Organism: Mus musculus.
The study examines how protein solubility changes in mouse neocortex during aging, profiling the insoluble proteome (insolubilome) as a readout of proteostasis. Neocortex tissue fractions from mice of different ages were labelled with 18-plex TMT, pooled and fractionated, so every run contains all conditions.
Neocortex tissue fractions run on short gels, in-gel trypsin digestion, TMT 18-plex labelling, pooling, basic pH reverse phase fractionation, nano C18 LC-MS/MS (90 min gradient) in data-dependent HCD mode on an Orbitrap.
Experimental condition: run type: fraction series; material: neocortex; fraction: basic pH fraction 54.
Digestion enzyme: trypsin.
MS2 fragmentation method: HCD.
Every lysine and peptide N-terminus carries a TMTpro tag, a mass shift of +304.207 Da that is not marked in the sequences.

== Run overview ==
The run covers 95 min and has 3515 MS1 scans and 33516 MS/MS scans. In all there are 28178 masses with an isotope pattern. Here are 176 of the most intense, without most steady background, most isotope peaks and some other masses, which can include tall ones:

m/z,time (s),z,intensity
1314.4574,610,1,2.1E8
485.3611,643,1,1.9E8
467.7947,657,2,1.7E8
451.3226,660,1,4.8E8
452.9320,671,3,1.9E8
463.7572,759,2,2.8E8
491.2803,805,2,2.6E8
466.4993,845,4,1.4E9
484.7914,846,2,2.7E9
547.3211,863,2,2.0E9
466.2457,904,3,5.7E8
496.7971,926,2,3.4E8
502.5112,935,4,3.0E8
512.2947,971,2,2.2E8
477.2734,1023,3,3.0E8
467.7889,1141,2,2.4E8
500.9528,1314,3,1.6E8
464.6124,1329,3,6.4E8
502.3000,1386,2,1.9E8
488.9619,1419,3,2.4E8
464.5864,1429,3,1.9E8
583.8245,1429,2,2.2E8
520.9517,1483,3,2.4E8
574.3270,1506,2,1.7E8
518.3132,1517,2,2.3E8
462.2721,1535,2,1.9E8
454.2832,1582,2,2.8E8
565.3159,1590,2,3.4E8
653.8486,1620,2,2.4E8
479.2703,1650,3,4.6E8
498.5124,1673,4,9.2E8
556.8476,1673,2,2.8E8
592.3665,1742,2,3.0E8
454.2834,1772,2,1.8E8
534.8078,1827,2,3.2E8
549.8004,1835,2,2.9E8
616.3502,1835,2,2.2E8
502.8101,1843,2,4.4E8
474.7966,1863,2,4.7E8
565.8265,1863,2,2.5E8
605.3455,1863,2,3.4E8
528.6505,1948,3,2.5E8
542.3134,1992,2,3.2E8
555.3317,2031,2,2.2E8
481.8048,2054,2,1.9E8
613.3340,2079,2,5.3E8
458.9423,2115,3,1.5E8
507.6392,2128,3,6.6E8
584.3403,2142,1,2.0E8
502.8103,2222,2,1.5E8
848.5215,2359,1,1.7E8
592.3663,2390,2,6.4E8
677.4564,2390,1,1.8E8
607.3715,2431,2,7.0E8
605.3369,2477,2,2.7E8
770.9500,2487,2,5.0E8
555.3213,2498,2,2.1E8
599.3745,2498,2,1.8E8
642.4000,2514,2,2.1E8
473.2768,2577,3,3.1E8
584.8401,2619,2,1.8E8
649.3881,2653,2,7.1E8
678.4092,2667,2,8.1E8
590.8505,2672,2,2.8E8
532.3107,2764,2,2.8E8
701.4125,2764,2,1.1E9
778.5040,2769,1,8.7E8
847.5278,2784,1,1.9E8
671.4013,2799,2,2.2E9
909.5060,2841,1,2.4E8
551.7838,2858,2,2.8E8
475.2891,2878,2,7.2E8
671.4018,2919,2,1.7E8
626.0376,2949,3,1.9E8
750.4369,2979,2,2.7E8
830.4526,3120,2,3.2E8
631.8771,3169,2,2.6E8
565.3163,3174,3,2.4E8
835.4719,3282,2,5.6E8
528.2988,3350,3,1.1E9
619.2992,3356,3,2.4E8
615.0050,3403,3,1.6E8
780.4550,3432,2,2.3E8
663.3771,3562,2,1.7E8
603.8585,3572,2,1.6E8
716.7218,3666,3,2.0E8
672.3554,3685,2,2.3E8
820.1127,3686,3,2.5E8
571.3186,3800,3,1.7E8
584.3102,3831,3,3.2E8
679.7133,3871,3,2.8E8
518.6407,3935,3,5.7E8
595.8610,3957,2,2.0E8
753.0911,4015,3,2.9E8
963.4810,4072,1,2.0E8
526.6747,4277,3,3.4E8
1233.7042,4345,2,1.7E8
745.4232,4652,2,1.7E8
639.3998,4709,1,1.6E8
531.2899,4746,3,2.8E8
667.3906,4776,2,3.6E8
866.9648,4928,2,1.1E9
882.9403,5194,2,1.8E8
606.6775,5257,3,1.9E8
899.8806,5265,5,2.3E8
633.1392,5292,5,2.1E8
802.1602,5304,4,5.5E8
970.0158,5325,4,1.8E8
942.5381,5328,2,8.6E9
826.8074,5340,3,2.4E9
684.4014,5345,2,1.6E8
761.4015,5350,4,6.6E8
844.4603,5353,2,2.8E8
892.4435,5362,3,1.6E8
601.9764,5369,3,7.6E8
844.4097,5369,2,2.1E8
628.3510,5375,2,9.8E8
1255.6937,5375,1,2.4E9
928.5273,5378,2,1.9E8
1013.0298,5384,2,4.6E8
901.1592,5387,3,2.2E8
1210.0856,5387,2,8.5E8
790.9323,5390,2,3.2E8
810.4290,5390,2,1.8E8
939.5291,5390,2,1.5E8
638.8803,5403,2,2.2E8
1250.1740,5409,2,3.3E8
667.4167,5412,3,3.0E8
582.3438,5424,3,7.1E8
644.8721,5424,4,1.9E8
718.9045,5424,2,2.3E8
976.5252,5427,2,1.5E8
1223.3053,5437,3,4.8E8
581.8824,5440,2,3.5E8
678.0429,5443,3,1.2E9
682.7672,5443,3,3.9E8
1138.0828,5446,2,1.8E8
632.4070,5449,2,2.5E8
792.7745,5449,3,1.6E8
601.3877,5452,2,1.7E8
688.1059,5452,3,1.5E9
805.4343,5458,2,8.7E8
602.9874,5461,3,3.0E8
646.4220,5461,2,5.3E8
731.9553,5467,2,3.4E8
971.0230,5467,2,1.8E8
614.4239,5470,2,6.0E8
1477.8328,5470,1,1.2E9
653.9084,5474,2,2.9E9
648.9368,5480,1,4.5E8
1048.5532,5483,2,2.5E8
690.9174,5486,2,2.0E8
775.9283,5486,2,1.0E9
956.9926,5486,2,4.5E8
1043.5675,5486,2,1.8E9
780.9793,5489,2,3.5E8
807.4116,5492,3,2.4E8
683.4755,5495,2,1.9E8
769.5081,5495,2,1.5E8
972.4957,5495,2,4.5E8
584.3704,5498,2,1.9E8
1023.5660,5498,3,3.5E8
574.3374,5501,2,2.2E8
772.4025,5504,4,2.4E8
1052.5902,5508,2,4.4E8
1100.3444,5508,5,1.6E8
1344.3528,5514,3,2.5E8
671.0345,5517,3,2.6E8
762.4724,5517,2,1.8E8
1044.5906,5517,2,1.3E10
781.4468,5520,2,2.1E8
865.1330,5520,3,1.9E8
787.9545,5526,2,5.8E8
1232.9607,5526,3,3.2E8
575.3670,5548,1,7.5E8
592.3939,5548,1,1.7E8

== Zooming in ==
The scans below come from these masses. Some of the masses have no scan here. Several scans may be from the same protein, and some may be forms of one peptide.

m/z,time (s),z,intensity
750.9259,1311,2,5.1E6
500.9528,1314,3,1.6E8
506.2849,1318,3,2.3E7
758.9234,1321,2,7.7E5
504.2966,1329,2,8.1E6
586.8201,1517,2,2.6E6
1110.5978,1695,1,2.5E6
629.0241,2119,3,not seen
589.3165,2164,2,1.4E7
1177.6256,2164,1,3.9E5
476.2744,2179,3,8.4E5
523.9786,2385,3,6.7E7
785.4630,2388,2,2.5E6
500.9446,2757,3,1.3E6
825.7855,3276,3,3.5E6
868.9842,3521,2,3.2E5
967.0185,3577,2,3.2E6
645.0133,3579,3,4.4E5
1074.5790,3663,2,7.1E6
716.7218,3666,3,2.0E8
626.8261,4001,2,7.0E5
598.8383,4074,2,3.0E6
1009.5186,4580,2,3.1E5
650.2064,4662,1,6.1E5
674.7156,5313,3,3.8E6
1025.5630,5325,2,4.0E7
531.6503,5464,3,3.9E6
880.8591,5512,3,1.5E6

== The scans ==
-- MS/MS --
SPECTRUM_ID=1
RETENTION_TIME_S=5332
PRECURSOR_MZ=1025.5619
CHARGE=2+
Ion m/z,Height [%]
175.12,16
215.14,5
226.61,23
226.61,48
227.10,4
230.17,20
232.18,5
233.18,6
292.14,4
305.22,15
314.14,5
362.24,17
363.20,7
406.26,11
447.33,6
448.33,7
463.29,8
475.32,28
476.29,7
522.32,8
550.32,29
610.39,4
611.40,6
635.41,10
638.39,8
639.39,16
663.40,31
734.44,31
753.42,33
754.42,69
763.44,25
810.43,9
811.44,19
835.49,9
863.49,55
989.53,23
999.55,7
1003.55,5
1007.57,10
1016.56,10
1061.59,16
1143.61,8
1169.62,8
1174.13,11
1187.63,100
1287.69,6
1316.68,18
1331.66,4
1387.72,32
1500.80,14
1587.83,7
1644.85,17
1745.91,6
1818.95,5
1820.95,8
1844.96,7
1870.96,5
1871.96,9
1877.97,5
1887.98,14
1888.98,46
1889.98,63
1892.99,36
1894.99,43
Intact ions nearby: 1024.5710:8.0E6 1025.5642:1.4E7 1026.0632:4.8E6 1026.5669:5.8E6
Peptide call: TGSIAEPTPESSILSTR - 99%
From: Calmin (Clmn, Q8C5W0)
Fragment assignments: y(11) = 1187.63, b(6) = 863.49, y(13) = 1387.72, b(4) = 663.40, b(5) = 734.44, b(3) = 550.32, y(7) = 763.44, y(9) = 989.53, y(12) = 1316.68, y(16) = 1644.85, y(1) = 175.12, b(8) = 1061.59, whole tag = 305.22, y(14) = 1500.80, b(1) = 406.26, a(4) = 635.41, precursor-H2O²⁺ = 1016.56, a(6) = 835.49, a(3) = 522.32, b(2) = 463.29, y(11)-H2O = 1169.62, y(4) = 476.29, y(15) = 1587.83, y(3) = 363.20, b(10) = 1287.69, internal PES = 314.14, internal EP = 227.10

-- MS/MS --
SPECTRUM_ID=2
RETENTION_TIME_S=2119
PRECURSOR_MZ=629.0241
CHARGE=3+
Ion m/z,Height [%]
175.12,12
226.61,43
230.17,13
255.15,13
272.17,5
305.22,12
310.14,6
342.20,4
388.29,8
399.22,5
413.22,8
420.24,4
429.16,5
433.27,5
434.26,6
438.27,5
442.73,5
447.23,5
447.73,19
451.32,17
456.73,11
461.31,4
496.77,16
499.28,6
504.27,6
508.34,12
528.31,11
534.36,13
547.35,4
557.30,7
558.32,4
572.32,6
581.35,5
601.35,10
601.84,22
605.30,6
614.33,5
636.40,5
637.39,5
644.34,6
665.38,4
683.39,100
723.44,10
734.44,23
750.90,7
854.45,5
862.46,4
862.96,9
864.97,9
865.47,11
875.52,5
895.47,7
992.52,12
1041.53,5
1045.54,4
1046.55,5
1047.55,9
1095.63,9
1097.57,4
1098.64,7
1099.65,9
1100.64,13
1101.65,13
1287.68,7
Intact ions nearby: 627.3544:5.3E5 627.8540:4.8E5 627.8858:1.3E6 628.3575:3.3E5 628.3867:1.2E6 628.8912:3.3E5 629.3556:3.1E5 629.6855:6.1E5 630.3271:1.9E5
Peptide call: RHPPTPPDPSGGLPR - 99%
From: Gamma-aminobutyric acid type B receptor subunit 1 (Gabbr1, Q9WV18)
Fragment assignments: y(7) = 683.39, b(8)²⁺ = 601.84, y(10)²⁺ = 496.77, y(2)-NH3 = 255.15, whole tag = 305.22, y(10) = 992.52, y(1) = 175.12, y(9) = 895.47, b(12)²⁺ = 750.90, y(13) = 1287.68, internal PPD = 310.14, y(13)²⁺ = 644.34, internal PPTPPD = 605.30, b(2)-NH3 = 581.35, y(2) = 272.17, b(5)-H2O²⁺ = 438.27, b(5)-H2O = 875.52, y(7)-H2O = 665.38, y(7)²⁺ = 342.20

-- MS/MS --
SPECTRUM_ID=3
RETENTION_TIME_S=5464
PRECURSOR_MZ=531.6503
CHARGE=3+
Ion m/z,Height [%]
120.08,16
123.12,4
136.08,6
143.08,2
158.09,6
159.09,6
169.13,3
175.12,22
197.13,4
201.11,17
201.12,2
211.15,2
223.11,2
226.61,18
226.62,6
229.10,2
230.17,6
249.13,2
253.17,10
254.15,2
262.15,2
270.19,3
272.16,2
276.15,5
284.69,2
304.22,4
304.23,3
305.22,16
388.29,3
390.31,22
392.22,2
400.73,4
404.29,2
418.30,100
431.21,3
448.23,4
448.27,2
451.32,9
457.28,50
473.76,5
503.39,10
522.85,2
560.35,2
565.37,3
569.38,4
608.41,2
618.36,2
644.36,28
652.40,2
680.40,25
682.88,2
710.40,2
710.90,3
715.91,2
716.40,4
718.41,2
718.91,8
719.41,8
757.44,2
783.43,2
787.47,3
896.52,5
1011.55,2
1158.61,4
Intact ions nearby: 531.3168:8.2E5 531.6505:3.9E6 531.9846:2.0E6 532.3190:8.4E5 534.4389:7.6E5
Peptide call: LFDIRPVWSR - 99%
From: General transcription factor 3C polypeptide 5 (Gtf3c5, Q8R2T8)
Fragment assignments: b(1) = 418.30, y(7)²⁺ = 457.28, y(5) = 644.36, b(3) = 680.40, y(1) = 175.12, a(1) = 390.31, whole tag = 305.22, imm(F) = 120.08, imm(W) = 159.09, y(1)-NH3 = 158.09, y(7)-NH3 = 896.52, y(9)-NH3 = 1158.61, y(3) = 448.23, y(6)²⁺ = 400.73, internal PV = 197.13, internal PV-CO = 169.13, internal IR = 270.19, b(2) = 565.37, y(3)-NH3 = 431.21, y(6)-NH3 = 783.43, y(2) = 262.15, y(6)-NH3²⁺ = 392.22, y(8)-NH3 = 1011.55, y(7)-H2O²⁺ = 448.27, a(3) = 652.40

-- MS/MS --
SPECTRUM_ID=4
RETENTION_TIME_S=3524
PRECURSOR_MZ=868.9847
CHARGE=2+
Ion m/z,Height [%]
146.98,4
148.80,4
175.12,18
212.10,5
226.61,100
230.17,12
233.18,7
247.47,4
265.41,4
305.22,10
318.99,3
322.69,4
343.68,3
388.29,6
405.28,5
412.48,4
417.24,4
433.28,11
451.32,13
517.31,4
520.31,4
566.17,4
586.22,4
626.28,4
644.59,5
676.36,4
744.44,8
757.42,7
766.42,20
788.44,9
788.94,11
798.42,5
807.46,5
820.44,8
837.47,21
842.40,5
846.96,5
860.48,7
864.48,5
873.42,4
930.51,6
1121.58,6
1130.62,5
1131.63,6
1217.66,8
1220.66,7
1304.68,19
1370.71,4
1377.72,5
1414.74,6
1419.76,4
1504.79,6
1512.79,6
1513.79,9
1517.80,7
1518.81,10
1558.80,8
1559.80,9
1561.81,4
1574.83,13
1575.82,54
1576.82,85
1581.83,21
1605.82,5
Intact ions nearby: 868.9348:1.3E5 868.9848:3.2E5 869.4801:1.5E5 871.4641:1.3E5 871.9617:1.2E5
Peptide call: QSSSLGEQVQTLR - 99%
From: Rootletin (Crocc, Q8CJ40)
Fragment assignments: y(12) = 1304.68, y(1) = 175.12, b(1) = 433.28, whole tag = 305.22, y(11) = 1217.66, y(6) = 744.44, b(9) = 1220.66, b(8) = 1121.58, y(10)+i = 1131.63, y(8) = 930.51, b(5) = 807.46, y(10) = 1130.62, a(1) = 405.28, b(6) = 864.48, b(2) = 520.31, y(4) = 517.31, b(4)-H2O = 676.36

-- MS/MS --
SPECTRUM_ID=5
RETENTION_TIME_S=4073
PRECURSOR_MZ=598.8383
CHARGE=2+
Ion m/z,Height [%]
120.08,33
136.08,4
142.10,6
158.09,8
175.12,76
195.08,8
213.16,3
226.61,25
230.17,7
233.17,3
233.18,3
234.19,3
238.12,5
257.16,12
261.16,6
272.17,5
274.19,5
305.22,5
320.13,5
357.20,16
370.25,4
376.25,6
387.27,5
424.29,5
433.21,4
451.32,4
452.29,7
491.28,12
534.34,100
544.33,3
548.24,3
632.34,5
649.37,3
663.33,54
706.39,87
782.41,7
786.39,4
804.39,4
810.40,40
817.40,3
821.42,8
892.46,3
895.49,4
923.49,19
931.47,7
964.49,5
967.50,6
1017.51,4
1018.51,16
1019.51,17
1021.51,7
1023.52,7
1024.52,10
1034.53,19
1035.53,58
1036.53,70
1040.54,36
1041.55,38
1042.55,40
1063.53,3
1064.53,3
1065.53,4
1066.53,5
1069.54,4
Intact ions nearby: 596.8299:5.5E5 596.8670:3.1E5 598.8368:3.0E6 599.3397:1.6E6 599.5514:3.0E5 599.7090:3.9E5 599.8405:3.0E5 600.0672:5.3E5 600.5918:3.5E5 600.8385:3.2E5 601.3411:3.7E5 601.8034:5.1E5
Peptide call: ADGDFLVR - 99%
From: SHC-transforming protein 2 (Shc2, Q8BMC3)
Fragment assignments: y(4) = 534.34, y(6) = 706.39, y(1) = 175.12, b(4) = 663.33, b(5) = 810.40, imm(F) = 120.08, b(6) = 923.49, b(2) = 491.28, y(2)-NH3 = 257.16, y(1)-NH3 = 158.09, y(7) = 821.42, a(5) = 782.41, b(1) = 376.25, internal FL = 261.16, y(2) = 274.19, whole tag = 305.22, y(3) = 387.27, internal GDF = 320.13, y(5)-NH3 = 632.34, internal GDFL = 433.21, y(3)-NH3 = 370.25, a(6) = 895.49, y(7)-NH3 = 804.39, internal FL-CO = 233.17, y(5) = 649.37, internal LV = 213.16

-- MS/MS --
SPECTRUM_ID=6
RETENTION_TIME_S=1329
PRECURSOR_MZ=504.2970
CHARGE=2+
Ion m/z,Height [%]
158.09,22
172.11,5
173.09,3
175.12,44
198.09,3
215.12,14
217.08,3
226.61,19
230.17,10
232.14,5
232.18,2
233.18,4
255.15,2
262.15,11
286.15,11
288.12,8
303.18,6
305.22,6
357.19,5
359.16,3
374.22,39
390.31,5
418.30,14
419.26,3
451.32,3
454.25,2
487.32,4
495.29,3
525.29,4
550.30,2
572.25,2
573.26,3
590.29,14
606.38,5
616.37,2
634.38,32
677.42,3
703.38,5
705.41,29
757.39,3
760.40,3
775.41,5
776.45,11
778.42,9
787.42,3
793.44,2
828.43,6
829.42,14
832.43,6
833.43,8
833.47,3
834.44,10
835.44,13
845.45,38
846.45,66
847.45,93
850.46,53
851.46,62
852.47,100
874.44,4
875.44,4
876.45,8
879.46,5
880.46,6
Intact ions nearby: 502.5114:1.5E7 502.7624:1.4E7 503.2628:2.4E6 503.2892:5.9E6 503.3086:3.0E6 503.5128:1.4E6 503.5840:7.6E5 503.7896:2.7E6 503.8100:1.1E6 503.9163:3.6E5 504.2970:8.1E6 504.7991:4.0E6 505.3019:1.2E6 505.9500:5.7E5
Peptide call: LSEAAGR - 95%
From: Peroxisomal biogenesis factor 19 (Pex19, Q8VCI5)
Fragment assignments: y(1) = 175.12, y(4) = 374.22, b(3) = 634.38, b(4) = 705.41, y(1)-NH3 = 158.09, y(2)-NH3 = 215.12, y(6) = 590.29, b(1) = 418.30, y(3)-NH3 = 286.15, b(5) = 776.45, internal SEA = 288.12, whole tag = 305.22, y(3) = 303.18, a(3) = 606.38, a(1) = 390.31, y(2) = 232.14, y(4)-NH3 = 357.19, b(2)-H2O = 487.32, internal SEAA = 359.16, b(6) = 833.47, y(6)-NH3 = 573.26, a(4) = 677.42, precursor-H2O²⁺ = 495.29, b(3)-H2O = 616.37

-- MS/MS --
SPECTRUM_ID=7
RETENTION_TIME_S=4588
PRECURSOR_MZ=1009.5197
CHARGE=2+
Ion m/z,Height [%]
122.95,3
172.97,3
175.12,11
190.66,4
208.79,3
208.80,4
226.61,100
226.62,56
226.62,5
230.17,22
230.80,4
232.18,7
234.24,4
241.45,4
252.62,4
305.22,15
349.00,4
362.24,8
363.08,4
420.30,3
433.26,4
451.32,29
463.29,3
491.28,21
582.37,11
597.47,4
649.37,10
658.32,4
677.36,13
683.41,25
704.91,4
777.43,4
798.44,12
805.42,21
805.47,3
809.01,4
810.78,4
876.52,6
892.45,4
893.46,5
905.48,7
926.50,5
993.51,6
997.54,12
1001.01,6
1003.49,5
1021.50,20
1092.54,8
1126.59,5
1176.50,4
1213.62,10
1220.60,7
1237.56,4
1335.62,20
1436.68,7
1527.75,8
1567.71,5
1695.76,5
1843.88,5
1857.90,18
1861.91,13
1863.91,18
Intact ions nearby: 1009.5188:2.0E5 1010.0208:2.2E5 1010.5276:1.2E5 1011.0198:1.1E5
Peptide call: GEWQSEAQDTMK - 99%
From: Gamma-aminobutyric acid type B receptor subunit 1 (Gabbr1, Q9WV18)
Fragment assignments: y(1) = 451.32, y(3) = 683.41, b(4) = 805.42, b(2) = 491.28, b(9) = 1335.62, b(6) = 1021.50, whole tag = 305.22, b(3) = 677.36, y(4) = 798.44, y(6) = 997.54, y(2) = 582.37, y(8) = 1213.62, a(3) = 649.37, y(10) = 1527.75, b(7) = 1092.54, b(1) = 362.24, b(10) = 1436.68, b(8) = 1220.60, precursor-NH3²⁺ = 1001.01, a(6) = 993.51, b(6)-H2O = 1003.49, b(11) = 1567.71, y(7) = 1126.59, y(5) = 926.50, b(5)+i = 893.46, b(5) = 892.45, a(4) = 777.43, a(2) = 463.29

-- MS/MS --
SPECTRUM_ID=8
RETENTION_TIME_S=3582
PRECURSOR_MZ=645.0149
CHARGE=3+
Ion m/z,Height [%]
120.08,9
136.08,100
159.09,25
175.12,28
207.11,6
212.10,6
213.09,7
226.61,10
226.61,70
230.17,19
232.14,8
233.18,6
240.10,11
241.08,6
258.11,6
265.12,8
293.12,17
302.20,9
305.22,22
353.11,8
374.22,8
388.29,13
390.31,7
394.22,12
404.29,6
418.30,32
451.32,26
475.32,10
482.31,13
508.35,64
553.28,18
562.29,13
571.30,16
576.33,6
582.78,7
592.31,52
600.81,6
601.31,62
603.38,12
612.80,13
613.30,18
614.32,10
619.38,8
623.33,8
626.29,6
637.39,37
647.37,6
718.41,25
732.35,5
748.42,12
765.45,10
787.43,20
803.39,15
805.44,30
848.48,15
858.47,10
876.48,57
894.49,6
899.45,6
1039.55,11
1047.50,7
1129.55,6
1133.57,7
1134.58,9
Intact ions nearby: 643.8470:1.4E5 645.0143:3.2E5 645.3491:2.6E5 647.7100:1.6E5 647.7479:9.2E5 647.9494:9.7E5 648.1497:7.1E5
Peptide call: IGQDSAYEQEGK - 99%
From: Metabotropic glutamate receptor 4 (Grm4, Q68EF4)
Fragment assignments: imm(Y) = 136.08, y(2) = 508.35, b(6) = 876.48, y(3) = 637.39, b(1) = 418.30, b(5) = 805.44, y(1) = 451.32, b(4) = 718.41, whole tag = 305.22, b(5)-H2O = 787.43, internal YE = 293.12, a(6) = 848.48, b(3) = 603.38, y(4)-NH3 = 748.42, internal EQ-H2O = 240.10, b(7) = 1039.55, b(2) = 475.32, b(6)-H2O = 858.47, y(4) = 765.45, y(4)-H2O²⁺ = 374.22, y(3)-H2O = 619.38, internal YE-CO = 265.12, a(1) = 390.31, y(5) = 894.49, internal EQ = 258.11

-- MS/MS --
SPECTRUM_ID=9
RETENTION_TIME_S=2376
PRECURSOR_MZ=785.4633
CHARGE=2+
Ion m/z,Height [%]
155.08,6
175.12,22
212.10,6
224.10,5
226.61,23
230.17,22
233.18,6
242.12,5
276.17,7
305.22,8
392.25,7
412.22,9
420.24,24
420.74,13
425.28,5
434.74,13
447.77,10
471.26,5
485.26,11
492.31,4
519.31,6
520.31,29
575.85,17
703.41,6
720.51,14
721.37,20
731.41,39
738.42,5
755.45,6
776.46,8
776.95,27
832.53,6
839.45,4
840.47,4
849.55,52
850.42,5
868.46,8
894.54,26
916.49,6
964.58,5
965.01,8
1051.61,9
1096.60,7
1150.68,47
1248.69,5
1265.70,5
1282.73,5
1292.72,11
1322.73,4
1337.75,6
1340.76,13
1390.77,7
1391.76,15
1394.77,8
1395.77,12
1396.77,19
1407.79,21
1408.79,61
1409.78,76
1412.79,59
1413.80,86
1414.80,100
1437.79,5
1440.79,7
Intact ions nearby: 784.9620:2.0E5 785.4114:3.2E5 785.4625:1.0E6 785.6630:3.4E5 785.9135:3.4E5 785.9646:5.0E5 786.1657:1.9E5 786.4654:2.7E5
Peptide call: DVSDEKLR - 99%
From: Citrate synthase, mitochondrial (Cs, Q9CZU6)
Fragment assignments: y(4) = 849.55, y(7) = 1150.68, precursor-NH3²⁺ = 776.95, b(1) = 420.24, y(1) = 175.12, b(4) = 721.37, y(7)²⁺ = 575.85, y(3) = 720.51, y(6) = 1051.61, precursor-H2O²⁺ = 776.46, whole tag = 305.22, a(1) = 392.25, b(2) = 519.31, y(4)-NH3 = 832.53, b(6)-NH3 = 1265.70, y(4)²⁺ = 425.28, b(5) = 850.42, b(6) = 1282.73, y(5) = 964.58

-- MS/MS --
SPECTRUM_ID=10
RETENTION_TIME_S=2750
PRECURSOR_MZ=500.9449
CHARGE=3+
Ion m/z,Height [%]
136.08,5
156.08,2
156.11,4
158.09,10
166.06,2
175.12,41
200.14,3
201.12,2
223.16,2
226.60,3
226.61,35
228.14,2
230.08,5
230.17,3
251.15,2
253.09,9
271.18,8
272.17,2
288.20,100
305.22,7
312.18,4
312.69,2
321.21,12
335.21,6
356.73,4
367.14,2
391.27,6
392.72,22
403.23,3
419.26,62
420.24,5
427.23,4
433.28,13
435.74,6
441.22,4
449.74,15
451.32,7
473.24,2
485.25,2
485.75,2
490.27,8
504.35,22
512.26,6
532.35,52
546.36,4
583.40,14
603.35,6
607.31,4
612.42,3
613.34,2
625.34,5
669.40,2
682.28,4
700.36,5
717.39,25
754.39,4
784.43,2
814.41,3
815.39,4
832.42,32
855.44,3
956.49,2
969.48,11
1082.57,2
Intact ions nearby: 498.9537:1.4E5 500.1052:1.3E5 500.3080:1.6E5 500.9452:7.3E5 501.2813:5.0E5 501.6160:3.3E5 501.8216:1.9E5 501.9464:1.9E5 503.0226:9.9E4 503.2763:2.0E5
Peptide call: NLHDNLSDLR - 99%
From: 5-oxoprolinase (Oplah, Q8K010)
Fragment assignments: y(2) = 288.20, b(1) = 419.26, b(2) = 532.35, y(1) = 175.12, y(7) = 832.42, y(6) = 717.39, b(4)²⁺ = 392.72, a(2) = 504.35, b(5)²⁺ = 449.74, y(8) = 969.48, y(1)-NH3 = 158.09, internal HD = 253.09, y(4) = 490.27, y(2)-NH3 = 271.18, whole tag = 305.22, y(5) = 603.35, b(3)²⁺ = 335.21, a(1) = 391.27, internal DN = 230.08, y(6)-NH3 = 700.36, y(7)-NH3 = 815.39, b(8)²⁺ = 607.31, b(5)-NH3²⁺ = 441.22, y(3) = 403.23, y(7)-H2O = 814.41, internal NL-CO = 200.14, y(4)-NH3 = 473.24, internal LH = 251.15, internal NL = 228.14, internal HDN = 367.14, y(9) = 1082.57, b(3) = 669.40, y(8)²⁺+i = 485.75, internal LH-CO = 223.16, y(8)²⁺ = 485.25, b(4) = 784.43, internal LS = 201.12

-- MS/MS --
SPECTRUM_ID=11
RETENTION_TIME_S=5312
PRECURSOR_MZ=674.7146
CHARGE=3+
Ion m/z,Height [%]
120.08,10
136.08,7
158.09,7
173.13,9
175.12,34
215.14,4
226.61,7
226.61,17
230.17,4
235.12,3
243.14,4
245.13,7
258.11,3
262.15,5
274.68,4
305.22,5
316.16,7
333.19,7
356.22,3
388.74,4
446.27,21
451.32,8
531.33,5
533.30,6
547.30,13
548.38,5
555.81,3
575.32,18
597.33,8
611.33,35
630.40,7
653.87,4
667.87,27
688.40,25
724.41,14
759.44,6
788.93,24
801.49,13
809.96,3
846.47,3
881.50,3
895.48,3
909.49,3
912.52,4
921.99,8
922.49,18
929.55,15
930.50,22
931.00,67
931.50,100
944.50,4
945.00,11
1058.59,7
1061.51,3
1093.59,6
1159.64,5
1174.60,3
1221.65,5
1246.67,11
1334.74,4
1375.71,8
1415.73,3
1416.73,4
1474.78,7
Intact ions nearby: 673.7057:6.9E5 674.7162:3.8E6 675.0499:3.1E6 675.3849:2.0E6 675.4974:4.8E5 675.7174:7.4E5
Peptide call: SRVESTEQLIEIASR - 99%
From: Laminin subunit gamma-1 (Lamc1, P02468)
Fragment assignments: b(8)²⁺ = 611.33, y(1) = 175.12, b(9)²⁺ = 667.87, y(6) = 688.40, b(11)²⁺ = 788.93, y(4) = 446.27, y(5) = 575.32, y(8) = 929.55, b(10)²⁺ = 724.41, b(7)²⁺ = 547.30, y(7) = 801.49, y(11) = 1246.67, y(12) = 1375.71, y(3) = 333.19, y(3)-NH3 = 316.16, y(2)-NH3 = 245.13, y(1)-NH3 = 158.09, y(13) = 1474.78, b(3)-NH3 = 630.40, y(9) = 1058.59, b(4)-NH3 = 759.44, b(7) = 1093.59, b(2)-NH3 = 531.33, y(10) = 1159.64, b(8) = 1221.65, whole tag = 305.22, y(2) = 262.15, y(8)-NH3 = 912.52, internal IE = 243.14, internal IE-CO = 215.14, b(2)²⁺ = 274.68, b(4)²⁺ = 388.74, b(9) = 1334.74, internal EQ = 258.11, internal LIE = 356.22, b(5)-NH3 = 846.47

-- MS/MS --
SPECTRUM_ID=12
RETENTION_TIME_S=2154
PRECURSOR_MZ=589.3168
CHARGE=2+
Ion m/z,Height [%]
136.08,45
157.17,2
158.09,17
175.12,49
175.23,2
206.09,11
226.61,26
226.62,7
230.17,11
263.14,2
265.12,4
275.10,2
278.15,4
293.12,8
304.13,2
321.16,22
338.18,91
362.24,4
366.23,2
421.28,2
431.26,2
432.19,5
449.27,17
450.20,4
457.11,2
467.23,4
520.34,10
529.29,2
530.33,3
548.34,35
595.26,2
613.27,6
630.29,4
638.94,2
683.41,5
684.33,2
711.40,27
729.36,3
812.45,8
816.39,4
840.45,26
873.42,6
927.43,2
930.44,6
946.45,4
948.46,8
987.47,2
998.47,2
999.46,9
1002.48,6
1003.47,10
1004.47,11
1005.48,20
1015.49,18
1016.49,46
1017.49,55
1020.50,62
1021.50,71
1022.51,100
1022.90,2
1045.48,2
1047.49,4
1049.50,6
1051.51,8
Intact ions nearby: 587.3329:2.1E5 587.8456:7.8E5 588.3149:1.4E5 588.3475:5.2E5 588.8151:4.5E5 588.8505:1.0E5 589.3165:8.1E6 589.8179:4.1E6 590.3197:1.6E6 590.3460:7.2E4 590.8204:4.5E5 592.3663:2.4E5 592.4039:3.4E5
Peptide call: GSVYEYR - 99%
From: 5-oxoprolinase (Oplah, Q8K010)
Fragment assignments: y(2) = 338.18, y(1) = 175.12, imm(Y) = 136.08, b(3) = 548.34, b(4) = 711.40, b(5) = 840.45, y(2)-NH3 = 321.16, y(1)-NH3 = 158.09, b(2) = 449.27, a(3) = 520.34, a(5) = 812.45, y(4)-NH3 = 613.27, a(4) = 683.41, y(3) = 467.23, y(4) = 630.29, y(3)-NH3 = 450.20, b(1) = 362.24, y(6) = 816.39, y(5) = 729.36, b(3)-H2O = 530.33, b(2)-H2O = 431.26, a(2) = 421.28

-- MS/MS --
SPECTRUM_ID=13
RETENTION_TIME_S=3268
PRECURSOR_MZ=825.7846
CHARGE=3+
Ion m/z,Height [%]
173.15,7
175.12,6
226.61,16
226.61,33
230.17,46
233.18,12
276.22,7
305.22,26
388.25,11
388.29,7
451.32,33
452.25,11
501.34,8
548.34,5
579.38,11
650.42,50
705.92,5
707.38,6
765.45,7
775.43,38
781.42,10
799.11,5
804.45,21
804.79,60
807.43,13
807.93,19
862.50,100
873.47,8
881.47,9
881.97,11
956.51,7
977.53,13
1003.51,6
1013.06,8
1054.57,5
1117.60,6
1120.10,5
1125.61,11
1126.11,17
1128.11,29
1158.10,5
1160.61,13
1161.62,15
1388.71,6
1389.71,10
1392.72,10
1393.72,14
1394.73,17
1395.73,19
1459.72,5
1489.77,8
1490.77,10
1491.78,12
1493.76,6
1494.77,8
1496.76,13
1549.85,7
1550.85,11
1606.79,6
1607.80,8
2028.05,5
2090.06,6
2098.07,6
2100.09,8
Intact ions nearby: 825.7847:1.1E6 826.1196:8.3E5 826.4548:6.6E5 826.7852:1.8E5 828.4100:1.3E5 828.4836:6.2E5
Peptide call: M[Oxidation]LGGEEEKDPDAQK - 99%
From: Complexin-2 (Cplx2, P84086)
Fragment assignments: y(5) = 862.50, y(3) = 650.42, y(1) = 451.32, whole tag = 305.22, precursor-CH4SO³⁺ = 804.45, b(9)²⁺+i = 807.93, y(6) = 977.53, b(9)²⁺ = 807.43, y(2) = 579.38, b(9)-CH4SO+i = 1550.85, b(1) = 452.25, b(6)-CH4SO = 873.47, b(2)-CH4SO = 501.34, b(9)-CH4SO = 1549.85, y(4) = 765.45

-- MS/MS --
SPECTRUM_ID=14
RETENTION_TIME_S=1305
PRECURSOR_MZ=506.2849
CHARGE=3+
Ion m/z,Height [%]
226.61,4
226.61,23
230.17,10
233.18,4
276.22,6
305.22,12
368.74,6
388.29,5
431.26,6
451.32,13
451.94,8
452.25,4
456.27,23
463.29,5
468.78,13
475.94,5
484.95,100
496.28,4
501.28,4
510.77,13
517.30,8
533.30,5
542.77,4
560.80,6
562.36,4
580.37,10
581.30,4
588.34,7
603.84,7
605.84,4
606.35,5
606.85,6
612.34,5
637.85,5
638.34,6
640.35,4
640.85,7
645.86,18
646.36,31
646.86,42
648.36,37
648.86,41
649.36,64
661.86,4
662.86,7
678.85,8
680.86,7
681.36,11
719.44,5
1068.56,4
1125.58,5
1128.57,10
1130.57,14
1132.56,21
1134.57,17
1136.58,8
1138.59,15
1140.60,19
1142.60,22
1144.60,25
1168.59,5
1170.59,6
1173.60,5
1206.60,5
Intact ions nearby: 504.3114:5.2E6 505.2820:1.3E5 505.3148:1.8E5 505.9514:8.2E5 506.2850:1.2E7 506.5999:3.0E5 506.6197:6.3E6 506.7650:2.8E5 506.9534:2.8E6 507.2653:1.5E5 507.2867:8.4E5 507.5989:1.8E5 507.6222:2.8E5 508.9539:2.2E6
Peptide call: M[Oxidation]EAEREK - 90%
From: Complexin-2 (Cplx2, P84086)
Fragment assignments: precursor-CH4SO³⁺ = 484.95, y(1) = 451.32, y(5)²⁺ = 468.78, whole tag = 305.22, y(2) = 580.37, b(2)-CH4SO = 517.30, b(3)-CH4SO = 588.34, y(3)²⁺ = 368.74, y(6)²⁺ = 533.30, y(3)-NH3 = 719.44, b(1) = 452.25, b(2) = 581.30, y(2)-H2O = 562.36

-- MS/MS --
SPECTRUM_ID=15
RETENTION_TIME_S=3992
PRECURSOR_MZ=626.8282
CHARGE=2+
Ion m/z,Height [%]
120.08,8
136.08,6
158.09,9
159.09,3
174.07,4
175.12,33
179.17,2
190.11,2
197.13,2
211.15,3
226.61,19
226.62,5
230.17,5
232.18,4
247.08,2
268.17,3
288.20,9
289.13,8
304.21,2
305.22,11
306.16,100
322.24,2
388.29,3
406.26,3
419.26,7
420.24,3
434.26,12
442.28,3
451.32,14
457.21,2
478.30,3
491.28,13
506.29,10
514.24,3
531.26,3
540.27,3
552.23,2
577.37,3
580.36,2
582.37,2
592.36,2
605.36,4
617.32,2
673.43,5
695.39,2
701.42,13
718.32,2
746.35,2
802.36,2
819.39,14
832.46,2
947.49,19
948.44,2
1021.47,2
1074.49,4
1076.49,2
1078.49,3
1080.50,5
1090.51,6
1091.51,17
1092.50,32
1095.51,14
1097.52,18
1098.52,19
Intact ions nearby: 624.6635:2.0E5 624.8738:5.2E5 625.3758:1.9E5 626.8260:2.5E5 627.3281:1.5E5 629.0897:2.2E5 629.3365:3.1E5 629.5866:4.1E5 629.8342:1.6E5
Peptide call: EGPLMDMR - 99%
From: WD repeat-containing protein 55 (Wdr55, Q9CX97)
Fragment assignments: y(2) = 306.16, y(1) = 175.12, b(6) = 947.49, y(7) = 819.39, b(2) = 491.28, b(4) = 701.42, b(1) = 434.26, whole tag = 305.22, y(1)-NH3 = 158.09, y(2)-NH3 = 289.13, a(4) = 673.43, a(1) = 406.26, internal PL = 211.15, internal GPL = 268.17, internal PLMD = 457.21, y(4) = 552.23, b(5) = 832.46, internal MD = 247.08, y(7)-NH3 = 802.36

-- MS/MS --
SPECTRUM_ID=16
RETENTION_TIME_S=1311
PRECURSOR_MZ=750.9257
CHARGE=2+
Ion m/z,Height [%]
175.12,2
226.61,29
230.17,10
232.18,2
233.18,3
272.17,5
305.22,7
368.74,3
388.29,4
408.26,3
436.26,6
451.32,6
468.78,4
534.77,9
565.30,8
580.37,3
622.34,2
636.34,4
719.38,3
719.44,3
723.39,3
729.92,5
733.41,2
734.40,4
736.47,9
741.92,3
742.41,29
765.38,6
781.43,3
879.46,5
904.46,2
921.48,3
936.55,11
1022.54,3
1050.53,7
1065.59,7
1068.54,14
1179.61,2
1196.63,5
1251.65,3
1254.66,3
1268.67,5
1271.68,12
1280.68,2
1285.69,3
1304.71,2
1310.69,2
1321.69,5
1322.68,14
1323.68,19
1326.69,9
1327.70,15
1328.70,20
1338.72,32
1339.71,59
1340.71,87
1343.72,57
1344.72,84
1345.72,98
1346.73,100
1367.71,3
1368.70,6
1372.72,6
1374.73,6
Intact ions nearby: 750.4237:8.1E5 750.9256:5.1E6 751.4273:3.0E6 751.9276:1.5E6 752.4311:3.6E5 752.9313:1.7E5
Compared with scan 14, this peptide measures about 16.00 Da lighter. Recurring here: that scan's y(1), y(2) and y(5)²⁺. Shifted by that mass: scan 14's b(1) to 436.26, b(2) to 565.30.
Peptide call: MEAEREK - 90%
From: Complexin-2 (Cplx2, P84086)
Fragment assignments: precursor-NH3²⁺ = 742.41, y(5) = 936.55, y(3) = 736.47, b(2) = 565.30, whole tag = 305.22, y(6) = 1065.59, b(6) = 1050.53, y(1) = 451.32, b(4) = 765.38, b(1) = 436.26, y(5)²⁺ = 468.78, b(3) = 636.34, precursor-H2O²⁺ = 741.92, y(3)-NH3 = 719.44, a(6) = 1022.54, a(1) = 408.26, y(2) = 580.37, b(5) = 921.48, b(5)-NH3 = 904.46

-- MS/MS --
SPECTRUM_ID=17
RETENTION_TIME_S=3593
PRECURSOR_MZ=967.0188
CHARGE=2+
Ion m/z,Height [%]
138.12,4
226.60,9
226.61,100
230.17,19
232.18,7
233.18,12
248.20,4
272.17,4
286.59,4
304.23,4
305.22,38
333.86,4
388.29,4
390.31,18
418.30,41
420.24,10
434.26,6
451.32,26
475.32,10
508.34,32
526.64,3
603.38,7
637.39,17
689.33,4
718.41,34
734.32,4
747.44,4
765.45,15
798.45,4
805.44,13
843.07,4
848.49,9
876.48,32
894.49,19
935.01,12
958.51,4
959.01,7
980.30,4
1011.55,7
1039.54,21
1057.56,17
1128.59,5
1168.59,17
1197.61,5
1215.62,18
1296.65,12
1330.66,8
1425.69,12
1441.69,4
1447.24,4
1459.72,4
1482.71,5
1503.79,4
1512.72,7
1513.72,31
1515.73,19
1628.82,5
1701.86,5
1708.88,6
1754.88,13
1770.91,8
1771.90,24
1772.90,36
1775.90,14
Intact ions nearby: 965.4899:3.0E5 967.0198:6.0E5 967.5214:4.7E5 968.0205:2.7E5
Same neutral mass as scan 8, in a different charge state and at about the same time. The peaks in common include that scan's b(5), b(6), b(7), y(1), y(2), y(3), y(4) and y(5).
Peptide call: IGQDSAYEQEGK - 99%
From: Metabotropic glutamate receptor 4 (Grm4, Q68EF4)
Fragment assignments: b(1) = 418.30, whole tag = 305.22, b(4) = 718.41, y(2) = 508.34, b(6) = 876.48, y(1) = 451.32, b(7) = 1039.54, y(5) = 894.49, y(11) = 1515.73, a(1) = 390.31, y(8) = 1215.62, b(8) = 1168.59, y(3) = 637.39, y(6) = 1057.56, y(4) = 765.45, b(5) = 805.44, b(10) = 1425.69, b(9) = 1296.65, b(2) = 475.32, a(6) = 848.49, y(9) = 1330.66, precursor-NH3²⁺+i = 959.01, b(3) = 603.38, a(7) = 1011.55, b(11) = 1482.71, y(7) = 1128.59, y(8)-H2O = 1197.61, y(4)-H2O = 747.44, y(10)-NH3 = 1441.69, precursor-NH3²⁺ = 958.51

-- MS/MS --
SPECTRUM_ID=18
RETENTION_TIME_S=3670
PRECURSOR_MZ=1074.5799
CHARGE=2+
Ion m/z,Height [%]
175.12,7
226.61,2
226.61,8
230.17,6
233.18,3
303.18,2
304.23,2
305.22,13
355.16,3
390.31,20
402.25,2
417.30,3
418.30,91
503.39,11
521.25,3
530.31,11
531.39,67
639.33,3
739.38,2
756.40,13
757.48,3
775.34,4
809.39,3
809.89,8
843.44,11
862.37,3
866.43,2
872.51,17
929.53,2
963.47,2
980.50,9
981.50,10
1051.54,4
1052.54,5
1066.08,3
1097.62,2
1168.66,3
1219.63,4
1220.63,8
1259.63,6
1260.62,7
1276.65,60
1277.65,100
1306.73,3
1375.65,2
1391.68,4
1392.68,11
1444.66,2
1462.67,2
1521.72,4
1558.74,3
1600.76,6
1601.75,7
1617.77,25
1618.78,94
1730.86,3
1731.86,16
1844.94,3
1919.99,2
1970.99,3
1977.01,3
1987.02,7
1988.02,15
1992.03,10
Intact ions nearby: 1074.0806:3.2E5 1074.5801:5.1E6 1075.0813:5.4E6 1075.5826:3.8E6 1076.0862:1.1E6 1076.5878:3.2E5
Peptide call: LIPEDGPAAHSPEQVQR - 99%
From: 2-oxoglutarate dehydrogenase-like, mitochondrial (Ogdhl, E9Q7L0)
Fragment assignments: b(1) = 418.30, b(2) = 531.39, y(12) = 1276.65, y(15) = 1617.77, a(1) = 390.31, b(5) = 872.51, y(6) = 756.40, whole tag = 305.22, y(4) = 530.31, y(7) = 843.44, a(2) = 503.39, y(8)+i = 981.50, y(8) = 980.50, y(15)-NH3+i = 1601.75, y(1) = 175.12, y(12)-NH3+i = 1260.62, y(15)-NH3 = 1600.76, y(12)-NH3 = 1259.63, y(9)+i = 1052.54, y(13) = 1391.68, y(11) = 1219.63, y(9) = 1051.54, y(15)²⁺ = 809.39, y(16) = 1730.86, b(4) = 757.48, internal PEQ = 355.16, b(9) = 1168.66, y(2) = 303.18, b(6) = 929.53, b(8) = 1097.62, y(8)-NH3 = 963.47, y(3) = 402.25, y(6)-NH3 = 739.38

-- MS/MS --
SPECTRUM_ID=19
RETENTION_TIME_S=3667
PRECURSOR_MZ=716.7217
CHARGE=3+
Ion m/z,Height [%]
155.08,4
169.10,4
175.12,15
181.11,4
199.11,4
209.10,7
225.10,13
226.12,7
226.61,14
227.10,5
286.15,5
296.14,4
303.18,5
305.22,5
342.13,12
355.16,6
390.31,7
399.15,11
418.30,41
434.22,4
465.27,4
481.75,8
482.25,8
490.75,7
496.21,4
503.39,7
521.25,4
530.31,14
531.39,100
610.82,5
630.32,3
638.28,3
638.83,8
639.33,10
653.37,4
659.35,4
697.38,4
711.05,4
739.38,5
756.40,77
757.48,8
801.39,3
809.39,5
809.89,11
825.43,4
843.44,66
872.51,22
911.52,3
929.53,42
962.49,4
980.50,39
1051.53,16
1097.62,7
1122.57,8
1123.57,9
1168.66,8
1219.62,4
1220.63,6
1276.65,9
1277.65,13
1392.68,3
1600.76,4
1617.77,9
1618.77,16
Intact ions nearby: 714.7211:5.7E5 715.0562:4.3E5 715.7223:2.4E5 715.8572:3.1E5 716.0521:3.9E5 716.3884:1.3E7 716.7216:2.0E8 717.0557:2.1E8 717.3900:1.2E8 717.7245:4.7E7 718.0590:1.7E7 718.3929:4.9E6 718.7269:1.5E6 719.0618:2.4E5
Same neutral mass as scan 18, at another charge and at about the same time. The peaks in common include scan 18's y(6), y(7), y(8), y(9), y(11), y(12), y(15) and y(15)²⁺.
Peptide call: LIPEDGPAAHSPEQVQR - 99%
From: 2-oxoglutarate dehydrogenase-like, mitochondrial (Ogdhl, E9Q7L0)
Fragment assignments: b(2) = 531.39, y(6) = 756.40, y(7) = 843.44, b(6) = 929.53, b(1) = 418.30, y(8) = 980.50, b(5) = 872.51, y(15)+i = 1618.77, y(9) = 1051.53, y(1) = 175.12, y(4) = 530.31, y(12)+i = 1277.65, internal HS = 225.10, internal PED = 342.13, internal PEDG = 399.15, y(12)²⁺+i = 639.33, y(15) = 1617.77, y(12) = 1276.65, y(10)+i = 1123.57, b(9) = 1168.66, y(8)-H2O²⁺+i = 482.25, b(4) = 757.48, y(8)-H2O²⁺ = 481.75, y(12)²⁺ = 638.83, y(10) = 1122.57, b(8) = 1097.62, a(1) = 390.31, internal AH = 209.10, internal GPA = 226.12, y(8)²⁺ = 490.75, a(2) = 503.39, internal PEQ = 355.16, y(2) = 303.18, internal PE = 227.10, y(15)²⁺ = 809.39, whole tag = 305.22, y(6)-NH3 = 739.38, y(2)-NH3 = 286.15, internal AHS = 296.14, internal AH-CO = 181.11, internal PEDGP = 496.21, y(7)-H2O = 825.43, precursor-NH3³⁺ = 711.05, y(5) = 659.35, internal GP = 155.08, internal PA = 169.10, b(10)²⁺ = 653.37, y(8)-H2O = 962.49, y(11) = 1219.62, internal PE-CO = 199.11, b(6)-H2O = 911.52

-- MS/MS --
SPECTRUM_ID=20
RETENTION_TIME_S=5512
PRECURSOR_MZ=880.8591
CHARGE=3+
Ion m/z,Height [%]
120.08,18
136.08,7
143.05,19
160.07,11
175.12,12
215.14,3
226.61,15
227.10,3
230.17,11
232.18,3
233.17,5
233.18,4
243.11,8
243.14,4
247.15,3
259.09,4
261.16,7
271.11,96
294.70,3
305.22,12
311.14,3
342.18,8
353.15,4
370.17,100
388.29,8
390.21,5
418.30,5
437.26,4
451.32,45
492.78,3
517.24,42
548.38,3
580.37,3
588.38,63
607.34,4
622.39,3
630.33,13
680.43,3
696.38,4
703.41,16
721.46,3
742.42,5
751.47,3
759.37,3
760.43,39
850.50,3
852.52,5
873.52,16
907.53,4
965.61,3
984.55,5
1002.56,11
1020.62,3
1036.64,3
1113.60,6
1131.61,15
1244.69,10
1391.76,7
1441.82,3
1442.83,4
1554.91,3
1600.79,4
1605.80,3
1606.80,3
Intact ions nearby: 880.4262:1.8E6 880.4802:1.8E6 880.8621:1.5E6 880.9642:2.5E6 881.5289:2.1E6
Peptide call: GASSPGILVLTTGLSKPFMR - 60% / another sequence or form - 40%
From: Rho guanine nucleotide exchange factor 7 (Arhgef7, Q9ES28), if the peptide is right
Fragment assignments: imm(F) = 120.08, whole tag = 305.22, y(1) = 175.12, b(4) = 607.34, y(10)+i = 1442.83, y(10) = 1441.82, y(11) = 1554.91

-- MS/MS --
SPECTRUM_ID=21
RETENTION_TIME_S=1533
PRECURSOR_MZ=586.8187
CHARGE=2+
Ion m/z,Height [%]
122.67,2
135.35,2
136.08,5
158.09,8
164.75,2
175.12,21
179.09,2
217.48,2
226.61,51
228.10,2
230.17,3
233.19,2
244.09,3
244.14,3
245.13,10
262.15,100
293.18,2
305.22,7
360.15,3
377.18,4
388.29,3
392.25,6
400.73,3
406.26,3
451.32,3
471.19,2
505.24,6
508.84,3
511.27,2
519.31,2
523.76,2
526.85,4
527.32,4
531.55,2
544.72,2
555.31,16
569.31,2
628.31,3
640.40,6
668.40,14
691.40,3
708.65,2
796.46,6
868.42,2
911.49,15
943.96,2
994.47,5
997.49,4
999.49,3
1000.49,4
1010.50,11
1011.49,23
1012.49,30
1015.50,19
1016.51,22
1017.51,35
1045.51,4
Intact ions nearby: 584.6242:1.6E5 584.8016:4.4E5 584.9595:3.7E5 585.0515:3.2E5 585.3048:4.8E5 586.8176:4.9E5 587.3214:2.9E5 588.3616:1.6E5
Peptide call: SYLQDSR - 65% / SYIQDSR - 35%
These differ only by I and L, which have the same mass.
From: Calmin (Clmn, Q8C5W0) (or a close relative)
Fragment assignments, taking the likeliest candidate: y(2) = 262.15, y(1) = 175.12, b(2) = 555.31, b(5) = 911.49, b(3) = 668.40, y(2)-NH3 = 245.13, y(1)-NH3 = 158.09, whole tag = 305.22, y(4) = 505.24, a(3) = 640.40, b(1) = 392.25, b(4) = 796.46, imm(Y) = 136.08, y(3) = 377.18, a(2) = 527.32, y(2)-H2O = 244.14, y(3)-NH3 = 360.15, internal QD = 244.09

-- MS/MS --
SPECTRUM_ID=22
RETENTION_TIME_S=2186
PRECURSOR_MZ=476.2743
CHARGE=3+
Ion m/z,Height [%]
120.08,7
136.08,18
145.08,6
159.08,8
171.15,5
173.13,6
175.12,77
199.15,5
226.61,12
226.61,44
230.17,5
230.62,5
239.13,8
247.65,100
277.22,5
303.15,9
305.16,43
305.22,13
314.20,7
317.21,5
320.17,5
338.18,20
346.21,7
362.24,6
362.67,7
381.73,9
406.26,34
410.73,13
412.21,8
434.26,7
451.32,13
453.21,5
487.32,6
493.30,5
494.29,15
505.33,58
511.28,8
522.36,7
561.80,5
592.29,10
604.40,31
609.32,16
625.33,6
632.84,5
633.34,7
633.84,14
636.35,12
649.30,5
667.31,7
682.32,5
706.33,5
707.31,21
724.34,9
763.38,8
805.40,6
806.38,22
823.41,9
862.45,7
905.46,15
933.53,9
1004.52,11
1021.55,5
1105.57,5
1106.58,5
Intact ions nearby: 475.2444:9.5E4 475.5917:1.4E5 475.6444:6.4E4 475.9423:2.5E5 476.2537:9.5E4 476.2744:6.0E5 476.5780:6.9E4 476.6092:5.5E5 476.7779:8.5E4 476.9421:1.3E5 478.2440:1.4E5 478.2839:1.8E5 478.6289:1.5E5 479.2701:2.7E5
Peptide call: TVVVDDYRR - 99%
From: WD repeat-containing protein 55 (Wdr55, Q9CX97)
Fragment assignments: y(3)²⁺ = 247.65, y(1) = 175.12, b(2) = 505.33, y(4)²⁺ = 305.16, b(1) = 406.26, b(3) = 604.40, y(6)-NH3 = 806.38, y(5)-NH3 = 707.31, imm(Y) = 136.08, y(4) = 609.32, y(7)-NH3 = 905.46, y(3) = 494.29, whole tag = 305.22, y(8)-NH3 = 1004.52, y(4)-NH3 = 592.29, b(6) = 933.53, y(6) = 823.41, y(5) = 724.34, y(3)-NH3²⁺ = 239.13, y(6)²⁺ = 412.21, y(8)²⁺ = 511.28, y(2)-NH3 = 314.20, y(5)²⁺ = 362.67, b(2)-H2O = 487.32, y(6)-H2O = 805.40, y(5)-H2O = 706.33, internal YR = 320.17, y(8) = 1021.55, internal VV-CO = 171.15, internal VV = 199.15

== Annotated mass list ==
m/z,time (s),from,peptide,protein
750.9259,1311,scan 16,MEAEREK,Cplx2
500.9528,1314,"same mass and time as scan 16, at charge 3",MEAEREK,Cplx2
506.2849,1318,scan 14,M[Oxidation]EAEREK,Cplx2
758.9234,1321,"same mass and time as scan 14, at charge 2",M[Oxidation]EAEREK,Cplx2
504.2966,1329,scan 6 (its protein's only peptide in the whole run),LSEAAGR,Pex19 (rests on one peptide)
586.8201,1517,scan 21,SYLQDSR (I or L uncertain),Clmn (or a close relative)
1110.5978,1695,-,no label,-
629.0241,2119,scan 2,RHPPTPPDPSGGLPR,Gabbr1
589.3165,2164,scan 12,GSVYEYR,Oplah
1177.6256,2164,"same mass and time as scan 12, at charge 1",GSVYEYR,Oplah
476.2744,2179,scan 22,TVVVDDYRR,Wdr55
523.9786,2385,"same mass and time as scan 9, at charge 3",DVSDEKLR,Cs
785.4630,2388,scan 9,DVSDEKLR,Cs
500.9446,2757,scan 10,NLHDNLSDLR,Oplah
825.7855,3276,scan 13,M[Oxidation]LGGEEEKDPDAQK,Cplx2
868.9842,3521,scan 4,QSSSLGEQVQTLR,Crocc
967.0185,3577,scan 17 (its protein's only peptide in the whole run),IGQDSAYEQEGK,Grm4 (rests on one peptide)
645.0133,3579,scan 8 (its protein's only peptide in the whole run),IGQDSAYEQEGK,Grm4 (rests on one peptide)
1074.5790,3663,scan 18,LIPEDGPAAHSPEQVQR,Ogdhl
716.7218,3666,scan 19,LIPEDGPAAHSPEQVQR,Ogdhl
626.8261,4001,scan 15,EGPLMDMR,Wdr55
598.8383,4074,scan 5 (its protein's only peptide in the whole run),ADGDFLVR,Shc2 (rests on one peptide)
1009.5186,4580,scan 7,GEWQSEAQDTMK,Gabbr1
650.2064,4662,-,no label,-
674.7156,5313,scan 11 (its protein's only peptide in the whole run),SRVESTEQLIEIASR,Lamc1 (rests on one peptide)
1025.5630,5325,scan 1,TGSIAEPTPESSILSTR,Clmn
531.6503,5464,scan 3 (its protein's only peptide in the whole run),LFDIRPVWSR,Gtf3c5 (rests on one peptide)
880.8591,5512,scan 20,GASSPGILVLTTGLSKPFMR (uncertain),"Arhgef7, if the peptide is right"

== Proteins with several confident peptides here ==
- Scans 1 and 21: 2 peptides of Calmin (Clmn, Q8C5W0). These scans cover residues 395-411 and 774-780 of its 1052 residues. 1 of the peptides could also come from a close relative.
- Scans 2 and 7: 2 peptides of Gamma-aminobutyric acid type B receptor subunit 1 (Gabbr1, Q9WV18). These scans cover residues 863-874 and 925-939 of its 960 residues.
- Scans 10 and 12: 2 peptides of 5-oxoprolinase (Oplah, Q8K010). These scans cover residues 915-924 and 1276-1282 of its 1288 residues.
- Scans 13, 14 and 16: 2 peptides of Complexin-2 (Cplx2, P84086). These scans cover residues 19-32 and 55-61 of its 134 residues.
- Scans 15 and 22: 2 peptides of WD repeat-containing protein 55 (Wdr55, Q9CX97). These scans cover residues 159-166 and 330-338 of its 388 residues.